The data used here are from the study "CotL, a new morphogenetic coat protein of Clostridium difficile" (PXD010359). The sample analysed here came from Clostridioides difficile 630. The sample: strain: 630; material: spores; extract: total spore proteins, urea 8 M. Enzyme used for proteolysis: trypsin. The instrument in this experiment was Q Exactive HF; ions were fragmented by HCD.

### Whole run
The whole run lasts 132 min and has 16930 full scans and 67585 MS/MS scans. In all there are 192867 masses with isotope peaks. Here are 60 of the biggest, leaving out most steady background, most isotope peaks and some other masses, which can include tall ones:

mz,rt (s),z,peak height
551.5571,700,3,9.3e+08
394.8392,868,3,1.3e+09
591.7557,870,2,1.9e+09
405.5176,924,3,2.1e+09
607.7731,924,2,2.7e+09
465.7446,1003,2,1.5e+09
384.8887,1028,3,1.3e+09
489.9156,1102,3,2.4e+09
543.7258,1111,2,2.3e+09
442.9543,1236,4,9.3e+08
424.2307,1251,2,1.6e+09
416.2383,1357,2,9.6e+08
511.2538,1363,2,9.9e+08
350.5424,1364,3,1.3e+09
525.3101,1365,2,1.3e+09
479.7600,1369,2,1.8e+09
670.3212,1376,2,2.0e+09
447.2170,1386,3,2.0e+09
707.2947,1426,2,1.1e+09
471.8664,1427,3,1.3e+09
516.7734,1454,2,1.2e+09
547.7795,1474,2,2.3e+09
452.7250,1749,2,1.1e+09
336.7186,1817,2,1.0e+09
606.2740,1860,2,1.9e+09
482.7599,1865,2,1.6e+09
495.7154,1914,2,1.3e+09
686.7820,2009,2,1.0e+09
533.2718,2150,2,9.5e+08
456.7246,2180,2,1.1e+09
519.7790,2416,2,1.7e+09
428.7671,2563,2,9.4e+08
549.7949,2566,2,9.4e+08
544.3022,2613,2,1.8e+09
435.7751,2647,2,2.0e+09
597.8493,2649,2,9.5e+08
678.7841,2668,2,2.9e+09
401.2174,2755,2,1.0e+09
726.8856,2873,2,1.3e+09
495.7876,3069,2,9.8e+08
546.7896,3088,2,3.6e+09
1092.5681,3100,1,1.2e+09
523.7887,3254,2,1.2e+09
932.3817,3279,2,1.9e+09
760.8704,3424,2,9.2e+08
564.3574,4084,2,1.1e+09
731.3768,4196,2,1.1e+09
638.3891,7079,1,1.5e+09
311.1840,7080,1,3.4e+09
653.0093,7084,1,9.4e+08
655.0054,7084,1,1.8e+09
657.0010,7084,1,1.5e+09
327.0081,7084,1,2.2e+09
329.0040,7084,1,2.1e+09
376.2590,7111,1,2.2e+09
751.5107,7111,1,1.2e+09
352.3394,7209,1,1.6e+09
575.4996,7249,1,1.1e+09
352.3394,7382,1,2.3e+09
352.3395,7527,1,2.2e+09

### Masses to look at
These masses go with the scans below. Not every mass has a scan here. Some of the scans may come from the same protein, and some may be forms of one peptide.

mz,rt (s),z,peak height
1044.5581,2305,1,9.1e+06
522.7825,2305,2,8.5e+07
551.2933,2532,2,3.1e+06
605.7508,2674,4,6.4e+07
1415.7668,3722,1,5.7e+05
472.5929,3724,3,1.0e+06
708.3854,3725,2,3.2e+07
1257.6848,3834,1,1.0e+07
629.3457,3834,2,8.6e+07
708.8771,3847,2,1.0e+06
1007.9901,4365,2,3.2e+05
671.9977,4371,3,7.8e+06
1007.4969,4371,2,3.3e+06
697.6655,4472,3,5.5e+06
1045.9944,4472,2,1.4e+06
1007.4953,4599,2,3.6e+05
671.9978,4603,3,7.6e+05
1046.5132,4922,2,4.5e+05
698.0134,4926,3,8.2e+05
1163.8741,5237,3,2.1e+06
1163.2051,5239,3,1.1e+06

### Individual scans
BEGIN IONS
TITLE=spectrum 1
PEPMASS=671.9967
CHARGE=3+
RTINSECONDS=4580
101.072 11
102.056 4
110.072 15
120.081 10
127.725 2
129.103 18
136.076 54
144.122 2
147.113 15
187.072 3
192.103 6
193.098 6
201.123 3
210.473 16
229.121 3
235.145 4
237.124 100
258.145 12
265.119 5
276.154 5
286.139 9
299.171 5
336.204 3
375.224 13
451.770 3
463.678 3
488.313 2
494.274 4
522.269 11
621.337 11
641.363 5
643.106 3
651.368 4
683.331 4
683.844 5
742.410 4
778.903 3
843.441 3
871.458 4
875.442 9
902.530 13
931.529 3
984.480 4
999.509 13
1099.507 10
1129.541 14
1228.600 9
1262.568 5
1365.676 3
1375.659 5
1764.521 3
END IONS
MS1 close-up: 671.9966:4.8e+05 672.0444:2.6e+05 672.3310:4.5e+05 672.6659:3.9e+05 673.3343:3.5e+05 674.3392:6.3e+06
Explained peaks: imm E at 102.056; imm H at 110.072; imm F at 120.081; y1-H2O at 129.103; imm Y at 136.076; y1 at 147.113; GE internal at 187.072; EV-CO internal at 201.123; EV internal at 229.121; a2 at 237.124; y2-H2O at 258.145; b2 at 265.119; y2 at 276.154; GEV internal at 286.139; VVH internal at 336.204; y3 at 375.224; y4 at 488.313; y5 at 651.368; y11 2+ at 683.331; y15 2+ at 875.442; y9 at 1129.541; y10 at 1228.600; y11 at 1365.676
Suggested sequence: TYGEVVHVSEFDYIVEK
Probability: 0.99
Protein: 4-hydroxybutyrate CoA transferase (cat2, Q185L2)

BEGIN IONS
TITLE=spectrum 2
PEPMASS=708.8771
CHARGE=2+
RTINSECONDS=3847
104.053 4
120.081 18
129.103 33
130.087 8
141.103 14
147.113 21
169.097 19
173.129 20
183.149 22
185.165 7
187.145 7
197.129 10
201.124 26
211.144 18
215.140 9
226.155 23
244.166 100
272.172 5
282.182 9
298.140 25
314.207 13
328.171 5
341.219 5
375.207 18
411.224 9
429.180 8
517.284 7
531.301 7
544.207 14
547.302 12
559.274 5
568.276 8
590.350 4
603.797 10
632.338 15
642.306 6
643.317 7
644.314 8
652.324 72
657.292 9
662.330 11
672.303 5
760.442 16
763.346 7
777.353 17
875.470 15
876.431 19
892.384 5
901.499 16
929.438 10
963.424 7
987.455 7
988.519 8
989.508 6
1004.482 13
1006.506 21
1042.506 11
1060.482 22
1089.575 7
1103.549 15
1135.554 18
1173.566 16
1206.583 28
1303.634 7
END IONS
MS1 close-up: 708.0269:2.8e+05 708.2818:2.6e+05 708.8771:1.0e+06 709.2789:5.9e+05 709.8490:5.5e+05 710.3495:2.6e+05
Explained peaks: imm F at 120.081; a2 at 173.129; b2 at 201.124; y2 at 272.172; b3 at 314.207; y4 at 547.302; y5-H2O at 644.314; y5 at 662.330; y6 at 777.353; y8-NH3 at 987.455; y8 at 1004.482; y9 at 1103.549
Suggested sequence: TVIVQVN[Deamidated]DQFPR
Probability: 0.99
Protein: 4-hydroxybutyrate CoA transferase (cat2, Q185L2)

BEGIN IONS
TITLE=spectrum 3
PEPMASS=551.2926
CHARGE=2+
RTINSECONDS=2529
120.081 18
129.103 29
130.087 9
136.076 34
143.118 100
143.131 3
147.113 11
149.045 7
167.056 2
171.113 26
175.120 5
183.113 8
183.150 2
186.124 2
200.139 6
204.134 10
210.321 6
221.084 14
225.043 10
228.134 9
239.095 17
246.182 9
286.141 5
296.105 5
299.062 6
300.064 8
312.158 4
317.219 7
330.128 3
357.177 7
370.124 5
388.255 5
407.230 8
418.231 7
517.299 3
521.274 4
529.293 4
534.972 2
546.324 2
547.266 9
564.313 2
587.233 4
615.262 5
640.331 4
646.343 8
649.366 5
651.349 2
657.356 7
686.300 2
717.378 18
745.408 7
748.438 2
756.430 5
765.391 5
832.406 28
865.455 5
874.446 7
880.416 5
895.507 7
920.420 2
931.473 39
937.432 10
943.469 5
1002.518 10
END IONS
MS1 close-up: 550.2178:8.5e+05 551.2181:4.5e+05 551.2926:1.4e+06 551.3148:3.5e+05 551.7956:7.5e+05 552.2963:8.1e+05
Explained peaks: y1-H2O at 129.103; y1-NH3 at 130.087; a1 at 143.118; y1 at 147.113; b1 at 171.113; y2-H2O at 186.124; a2 at 200.139; y2 at 204.134; b2 at 228.134; GEV internal at 286.141; y3 at 317.219; EEA internal at 330.128; b3 at 357.177; y4 at 388.255; y5 at 517.299; y6 at 646.343; y7 at 745.408; y8 at 874.446; y9 at 931.473
Suggested sequence: [Carbamidomethyl]-IGEVEEAIGK
Probability: 0.85
Protein: 4-hydroxybutyrate CoA transferase (cat2, Q185L2)

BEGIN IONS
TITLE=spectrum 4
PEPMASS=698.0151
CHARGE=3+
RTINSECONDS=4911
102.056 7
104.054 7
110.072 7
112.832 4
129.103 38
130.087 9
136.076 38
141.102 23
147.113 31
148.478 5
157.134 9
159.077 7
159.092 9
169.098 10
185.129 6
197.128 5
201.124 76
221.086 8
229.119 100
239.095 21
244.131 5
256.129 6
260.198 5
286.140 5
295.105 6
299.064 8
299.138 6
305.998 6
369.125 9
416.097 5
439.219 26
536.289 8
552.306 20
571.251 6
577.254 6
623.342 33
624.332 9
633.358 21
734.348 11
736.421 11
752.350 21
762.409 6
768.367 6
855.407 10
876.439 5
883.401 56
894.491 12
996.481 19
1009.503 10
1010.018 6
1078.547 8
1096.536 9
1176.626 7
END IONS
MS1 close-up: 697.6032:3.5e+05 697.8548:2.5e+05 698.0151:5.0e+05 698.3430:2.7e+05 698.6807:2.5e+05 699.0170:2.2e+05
Explained peaks: imm E at 102.056; imm M at 104.054; imm H at 110.072; y1-H2O at 129.103; y1-NH3 at 130.087; imm Y at 136.076; y1 at 147.113; LA-CO internal at 157.134; GT internal at 159.077; LA internal at 185.129; a2 at 201.124; b2 at 229.119; b3 at 286.140; y3 at 439.219; b5 at 536.289; y4 at 552.306; y5 at 623.342; b7-H2O at 734.348; y6 at 736.421; b7 at 752.350; a8 at 855.407; b8 at 883.401; y8 at 894.491; b9 at 996.481; y9 at 1009.503; y10-H2O at 1078.547; y10 at 1096.536
Suggested sequence: DLGIHSEMISDGTLALYEK
Probability: 0.99
Protein: 4-hydroxybutyrate CoA transferase (cat2, Q185L2)

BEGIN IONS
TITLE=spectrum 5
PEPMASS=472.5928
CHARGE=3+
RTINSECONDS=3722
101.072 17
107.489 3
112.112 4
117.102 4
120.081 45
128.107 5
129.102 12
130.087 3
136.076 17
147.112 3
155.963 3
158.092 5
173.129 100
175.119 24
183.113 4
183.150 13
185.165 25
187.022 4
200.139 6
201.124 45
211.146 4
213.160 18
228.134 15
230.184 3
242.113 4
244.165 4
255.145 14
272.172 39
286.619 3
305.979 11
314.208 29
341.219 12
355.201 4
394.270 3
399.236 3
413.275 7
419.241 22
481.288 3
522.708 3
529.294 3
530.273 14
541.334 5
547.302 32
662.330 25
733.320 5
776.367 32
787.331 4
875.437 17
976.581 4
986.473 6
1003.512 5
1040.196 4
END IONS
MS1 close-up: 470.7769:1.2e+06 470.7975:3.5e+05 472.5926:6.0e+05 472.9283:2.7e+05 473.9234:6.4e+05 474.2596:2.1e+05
Against scan 2, the neutral mass is about 0.98 Da lighter. Shared peaks include that scan's b2, b3, y2, y4 and y5. Moved by the same mass: scan 2's y6 to 776.367, y8 to 1003.512.
Explained peaks: imm Q at 101.072; imm F at 120.081; y1-NH3 at 158.092; a2 at 173.129; y1 at 175.119; b2-H2O at 183.113; VI-CO internal at 185.165; VQ-CO internal at 200.139; b2 at 201.124; VI internal at 213.160; VQ internal at 228.134; y2-NH3 at 255.145; y2 at 272.172; b3 at 314.208; IVQ internal at 341.219; b4 at 413.275; y3 at 419.241; y4-NH3 at 530.273; b5 at 541.334; y4 at 547.302; y5 at 662.330; y6 at 776.367; y7 at 875.437; y8-NH3 at 986.473; y8 at 1003.512
Suggested sequence: TVIVQVNDQFPR
Probability: 0.99
Protein: 4-hydroxybutyrate CoA transferase (cat2, Q185L2)

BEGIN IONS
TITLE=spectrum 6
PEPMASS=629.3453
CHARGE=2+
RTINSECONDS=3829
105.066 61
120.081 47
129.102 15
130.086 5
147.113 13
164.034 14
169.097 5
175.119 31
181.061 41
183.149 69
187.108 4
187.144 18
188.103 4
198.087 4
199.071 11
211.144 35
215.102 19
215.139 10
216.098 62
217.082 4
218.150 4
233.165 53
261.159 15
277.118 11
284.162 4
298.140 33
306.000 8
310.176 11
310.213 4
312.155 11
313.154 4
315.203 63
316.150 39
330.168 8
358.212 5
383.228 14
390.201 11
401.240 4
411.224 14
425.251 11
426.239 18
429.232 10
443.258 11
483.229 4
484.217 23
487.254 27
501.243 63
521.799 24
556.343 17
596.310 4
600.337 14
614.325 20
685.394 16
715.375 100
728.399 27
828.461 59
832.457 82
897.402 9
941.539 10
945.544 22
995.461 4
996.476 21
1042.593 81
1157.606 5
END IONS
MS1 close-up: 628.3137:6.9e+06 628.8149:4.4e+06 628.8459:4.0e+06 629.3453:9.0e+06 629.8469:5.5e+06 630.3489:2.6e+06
Explained peaks: imm F at 120.081; y1-H2O at 129.102; y1-NH3 at 130.086; y1 at 147.113; a2 at 188.103; b2-H2O at 198.087; b2-NH3 at 199.071; b2 at 216.098; y2 at 218.150; b3 at 313.154; y3 at 315.203; PLF internal at 358.212; LFE internal at 390.201; y4-H2O at 425.251; b4 at 426.239; y4 at 443.258; PLFE internal at 487.254; y9 2+ at 521.799; y5 at 556.343; PLFEL internal at 600.337; y6 at 685.394; PLFELQ internal at 728.399; y7 at 832.457; y8 at 945.544; y9 at 1042.593
Suggested sequence: SQPLFELQPAK
Probability: 0.99
Protein: 4-hydroxybutyrate CoA transferase (cat2, Q185L2)

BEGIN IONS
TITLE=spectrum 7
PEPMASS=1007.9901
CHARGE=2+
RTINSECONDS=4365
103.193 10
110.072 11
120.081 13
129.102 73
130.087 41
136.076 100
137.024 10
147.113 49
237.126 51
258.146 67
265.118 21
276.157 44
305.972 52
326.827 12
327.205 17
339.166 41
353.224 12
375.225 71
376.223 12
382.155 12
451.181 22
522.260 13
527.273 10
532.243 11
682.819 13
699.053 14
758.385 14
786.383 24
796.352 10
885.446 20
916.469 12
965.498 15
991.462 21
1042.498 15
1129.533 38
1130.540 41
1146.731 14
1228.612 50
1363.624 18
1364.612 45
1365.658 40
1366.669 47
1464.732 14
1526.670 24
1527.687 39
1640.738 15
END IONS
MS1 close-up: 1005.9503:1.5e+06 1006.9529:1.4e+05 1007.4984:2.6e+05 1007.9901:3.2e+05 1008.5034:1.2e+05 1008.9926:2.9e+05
Explained peaks: imm H at 110.072; imm F at 120.081; y1-H2O at 129.102; y1-NH3 at 130.087; imm Y at 136.076; y1 at 147.113; a2 at 237.126; y2-H2O at 258.146; b2 at 265.118; y2 at 276.157; y3 at 375.225; YIV internal at 376.223; b4 at 451.181; b5-H2O at 532.243; a7 at 758.385; b7 at 786.383; b8 at 885.446; y8 at 1042.498; y9 at 1129.533; y9 isotope at 1130.540; y10 at 1228.612; b12 at 1363.624; y11 at 1365.658; y11 isotope at 1366.669; y12 at 1464.732; b13 at 1526.670
Suggested sequence: TYGEVVHVSEFDYIVEK at M+1
Probability: 0.99
Protein: 4-hydroxybutyrate CoA transferase (cat2, Q185L2)

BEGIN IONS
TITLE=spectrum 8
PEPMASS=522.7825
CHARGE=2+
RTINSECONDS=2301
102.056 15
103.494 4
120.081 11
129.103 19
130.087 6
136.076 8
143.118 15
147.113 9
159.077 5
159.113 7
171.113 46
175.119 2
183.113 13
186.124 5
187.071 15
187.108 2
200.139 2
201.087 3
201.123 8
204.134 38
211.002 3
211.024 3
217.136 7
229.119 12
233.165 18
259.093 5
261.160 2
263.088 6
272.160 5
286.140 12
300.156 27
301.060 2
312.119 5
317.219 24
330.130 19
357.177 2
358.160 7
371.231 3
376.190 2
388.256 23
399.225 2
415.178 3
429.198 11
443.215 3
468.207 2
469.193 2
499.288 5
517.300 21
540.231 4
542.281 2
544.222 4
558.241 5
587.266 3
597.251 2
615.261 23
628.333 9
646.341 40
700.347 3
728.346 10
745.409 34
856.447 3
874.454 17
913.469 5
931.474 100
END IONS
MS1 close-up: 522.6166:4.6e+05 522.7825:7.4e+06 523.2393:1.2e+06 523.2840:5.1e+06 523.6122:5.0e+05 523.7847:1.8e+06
Relative to scan 3, the neutral mass is about 57.02 Da lighter. The peaks in common include scan 3's y2, y3, y4, y5, y6, y7, y8 and y9. Moved by the same mass: scan 3's b2 to 171.113, b3 to 300.156.
Explained peaks: imm E at 102.056; y1-H2O at 129.103; y1-NH3 at 130.087; a2 at 143.118; y1 at 147.113; GE-CO internal at 159.077; b2 at 171.113; y2-H2O at 186.124; GE internal at 187.071; y2-NH3 at 187.108; EA internal at 201.087; EV-CO internal at 201.123; y2 at 204.134; EV internal at 229.119; EE internal at 259.093; a3 at 272.160; GEV internal at 286.140; b3 at 300.156; EEA-H2O internal at 312.119; y3 at 317.219; EEA internal at 330.130; EVE internal at 358.160; y4-NH3 at 371.231; y4 at 388.256; b4 at 399.225; VEEA internal at 429.198; EEAI internal at 443.215; y5-H2O at 499.288; y5 at 517.300; y6-H2O at 628.333; y6 at 646.341; b7 at 728.346; y7 at 745.409; y8-H2O at 856.447; y8 at 874.454; y9-H2O at 913.469; y9 at 931.474
Suggested sequence: IGEVEEAIGK
Probability: 0.99
Protein: 4-hydroxybutyrate CoA transferase (cat2, Q185L2)

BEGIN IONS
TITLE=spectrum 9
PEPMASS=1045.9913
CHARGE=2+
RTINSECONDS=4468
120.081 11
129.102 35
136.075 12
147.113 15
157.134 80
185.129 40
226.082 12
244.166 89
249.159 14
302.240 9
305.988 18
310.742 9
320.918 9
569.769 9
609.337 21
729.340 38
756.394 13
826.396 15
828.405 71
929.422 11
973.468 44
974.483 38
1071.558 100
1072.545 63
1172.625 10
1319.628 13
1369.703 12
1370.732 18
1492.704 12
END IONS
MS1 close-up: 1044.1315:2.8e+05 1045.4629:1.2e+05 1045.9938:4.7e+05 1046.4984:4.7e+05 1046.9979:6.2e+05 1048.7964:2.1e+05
Explained peaks: imm F at 120.081; y1-H2O at 129.102; y1 at 147.113; a2 at 157.134; b2 at 185.129; y2 at 244.166; y5 at 609.337; PAFFHE internal at 729.340; y9 at 1071.558; y10 at 1172.625
Suggested sequence: AIENGDGDFTPAFFHEVPK
Probability: 0.90
Protein: 4-hydroxybutyrate CoA transferase (cat2, Q185L2)

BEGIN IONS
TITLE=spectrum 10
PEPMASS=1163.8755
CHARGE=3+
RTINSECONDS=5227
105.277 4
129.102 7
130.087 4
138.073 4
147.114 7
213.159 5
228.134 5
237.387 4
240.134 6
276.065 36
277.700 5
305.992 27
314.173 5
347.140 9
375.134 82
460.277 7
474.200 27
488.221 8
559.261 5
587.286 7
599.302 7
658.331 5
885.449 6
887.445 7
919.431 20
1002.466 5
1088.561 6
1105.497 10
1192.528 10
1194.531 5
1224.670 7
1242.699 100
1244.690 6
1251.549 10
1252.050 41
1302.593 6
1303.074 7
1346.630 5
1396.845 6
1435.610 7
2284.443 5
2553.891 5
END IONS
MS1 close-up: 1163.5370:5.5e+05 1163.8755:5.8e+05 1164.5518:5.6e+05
Explained peaks: y1-H2O at 129.102; y1-NH3 at 130.087; y1 at 147.114; VL internal at 213.159; QV internal at 228.134; b2 at 276.065; DVV internal at 314.173; a3 at 347.140; b3 at 375.134; y4 at 460.277; b4 at 474.200; b5 at 587.286; b6 at 658.331; b8 at 885.449; y7 at 887.445; y8 at 1002.466; y21-NH3 2+ at 1194.531; y22 2+ at 1251.549; y22 2+ isotope at 1252.050; y12 at 1346.630
Suggested sequence: C[Carbamidomethyl]DVVLAQVTPPDEHGYC[Carbamidomethyl]SLGTSVDYTYEAIK at M+2
Probability: 0.90
Protein: 4-hydroxybutyrate CoA transferase (cat2, Q185L2)

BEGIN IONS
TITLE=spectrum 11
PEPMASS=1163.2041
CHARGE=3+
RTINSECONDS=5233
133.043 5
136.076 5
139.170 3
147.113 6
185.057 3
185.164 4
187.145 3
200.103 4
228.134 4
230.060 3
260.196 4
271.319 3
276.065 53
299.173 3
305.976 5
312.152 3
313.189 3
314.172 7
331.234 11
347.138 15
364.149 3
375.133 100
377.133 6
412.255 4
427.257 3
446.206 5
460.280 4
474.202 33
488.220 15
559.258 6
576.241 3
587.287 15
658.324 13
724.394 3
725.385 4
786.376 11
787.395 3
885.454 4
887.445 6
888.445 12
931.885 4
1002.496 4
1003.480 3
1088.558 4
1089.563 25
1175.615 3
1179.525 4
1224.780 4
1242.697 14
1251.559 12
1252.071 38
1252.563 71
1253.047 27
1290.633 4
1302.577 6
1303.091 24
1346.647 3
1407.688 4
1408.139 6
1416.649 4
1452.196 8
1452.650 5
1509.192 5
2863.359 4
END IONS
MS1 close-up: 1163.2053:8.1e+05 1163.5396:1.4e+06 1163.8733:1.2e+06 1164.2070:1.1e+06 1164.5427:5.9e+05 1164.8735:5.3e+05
Explained peaks: a1 at 133.043; imm Y at 136.076; y1 at 147.113; AQ internal at 200.103; QV internal at 228.134; y2 at 260.196; b2 at 276.065; AQV internal at 299.173; LAQ internal at 313.189; DVV internal at 314.172; y3 at 331.234; a3 at 347.138; YEA internal at 364.149; b3 at 375.133; VLAQ internal at 412.255; DVVL internal at 427.257; a4 at 446.206; y4 at 460.280; b4 at 474.202; PPDEH internal at 576.241; b5 at 587.287; b6 at 658.324; y6 at 724.394; b7 at 786.376; b8 at 885.454; y7 at 887.445; y22 2+ at 1251.559; y12 at 1346.647
Suggested sequence: C[Carbamidomethyl]DVVLAQVTPPDEHGYC[Carbamidomethyl]SLGTSVDYTYEAIK
Probability: 0.99
Protein: 4-hydroxybutyrate CoA transferase (cat2, Q185L2)

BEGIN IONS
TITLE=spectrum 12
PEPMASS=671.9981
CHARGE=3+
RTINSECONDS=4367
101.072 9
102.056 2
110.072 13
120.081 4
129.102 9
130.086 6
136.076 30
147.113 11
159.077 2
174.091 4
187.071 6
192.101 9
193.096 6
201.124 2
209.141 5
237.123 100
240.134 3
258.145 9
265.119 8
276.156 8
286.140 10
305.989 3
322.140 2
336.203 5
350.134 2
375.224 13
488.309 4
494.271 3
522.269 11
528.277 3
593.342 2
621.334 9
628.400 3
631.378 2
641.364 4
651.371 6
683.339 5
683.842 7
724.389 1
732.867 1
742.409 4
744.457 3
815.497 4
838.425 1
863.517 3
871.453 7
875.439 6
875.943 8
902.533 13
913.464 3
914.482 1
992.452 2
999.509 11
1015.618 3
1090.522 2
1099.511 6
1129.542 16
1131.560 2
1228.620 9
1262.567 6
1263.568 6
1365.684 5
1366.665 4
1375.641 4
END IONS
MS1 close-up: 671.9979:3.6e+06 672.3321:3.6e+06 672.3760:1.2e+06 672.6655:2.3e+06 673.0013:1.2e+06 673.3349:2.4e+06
Same precursor as scan 1, but 4 min earlier. Recurring here: scan 1's y2, y3, y4, y5, y9, y10, y11 2+ and y15 2+.
Explained peaks: imm E at 102.056; imm H at 110.072; imm F at 120.081; y1-H2O at 129.102; y1-NH3 at 130.086; imm Y at 136.076; y1 at 147.113; GE-CO internal at 159.077; GE internal at 187.071; a2 at 237.123; y2-H2O at 258.145; b2 at 265.119; y2 at 276.156; GEV internal at 286.140; b3 at 322.140; VVH internal at 336.203; YGE internal at 350.134; y3 at 375.224; y4 at 488.309; y5 at 651.371; y11 2+ at 683.339; y11 2+ isotope at 683.842; y12 2+ at 732.867; y15 2+ at 875.439; y15 2+ isotope at 875.943; y7 at 913.464; y9 at 1129.542; y10 at 1228.620
Suggested sequence: TYGEVVHVSEFDYIVEK
Probability: 0.99
Protein: 4-hydroxybutyrate CoA transferase (cat2, Q185L2)
Probably mixed in: LREEITEQISALNELKK (3+, m/z 672.04): b4 at 528.277; y5 at 631.378; b5 at 641.364; b6 at 742.409; y6 at 744.457; y7 at 815.497; b7 at 871.453; y8 at 902.533; b8 at 999.509; y9 at 1015.618

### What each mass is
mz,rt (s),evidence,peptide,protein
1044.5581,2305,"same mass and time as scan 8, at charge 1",IGEVEEAIGK,cat2
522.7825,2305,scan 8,IGEVEEAIGK,cat2
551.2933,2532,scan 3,[Carbamidomethyl]-IGEVEEAIGK,cat2
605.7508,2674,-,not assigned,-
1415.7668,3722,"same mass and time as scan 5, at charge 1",TVIVQVNDQFPR,cat2
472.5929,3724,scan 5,TVIVQVNDQFPR,cat2
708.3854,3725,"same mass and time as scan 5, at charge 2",TVIVQVNDQFPR,cat2
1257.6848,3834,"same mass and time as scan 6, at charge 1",SQPLFELQPAK,cat2
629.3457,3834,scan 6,SQPLFELQPAK,cat2
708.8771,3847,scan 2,TVIVQVN[Deamidated]DQFPR,cat2
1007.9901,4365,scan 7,TYGEVVHVSEFDYIVEK at M+1,cat2
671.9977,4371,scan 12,TYGEVVHVSEFDYIVEK,cat2
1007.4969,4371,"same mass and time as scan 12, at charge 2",TYGEVVHVSEFDYIVEK,cat2
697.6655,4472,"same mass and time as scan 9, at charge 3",AIENGDGDFTPAFFHEVPK,cat2
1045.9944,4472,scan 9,AIENGDGDFTPAFFHEVPK,cat2
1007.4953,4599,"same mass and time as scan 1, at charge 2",TYGEVVHVSEFDYIVEK,cat2
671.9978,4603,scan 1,TYGEVVHVSEFDYIVEK,cat2
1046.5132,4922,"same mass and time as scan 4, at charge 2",DLGIHSEMISDGTLALYEK,cat2
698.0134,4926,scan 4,DLGIHSEMISDGTLALYEK,cat2
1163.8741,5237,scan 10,C[Carbamidomethyl]DVVLAQVTPPDEHGYC[Carbamidomethyl]SLGTSVDYTYEAIK at M+2,cat2
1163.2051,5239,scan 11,C[Carbamidomethyl]DVVLAQVTPPDEHGYC[Carbamidomethyl]SLGTSVDYTYEAIK,cat2

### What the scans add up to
- Scans 1, 2, 3, 4, 5, 6, 7, 8, 9, 10, 11 and 12: 7 peptides of 4-hydroxybutyrate CoA transferase (cat2, Q185L2). These scans cover residues 89-107, 116-146, 150-199 and 231-249 of its 435 residues.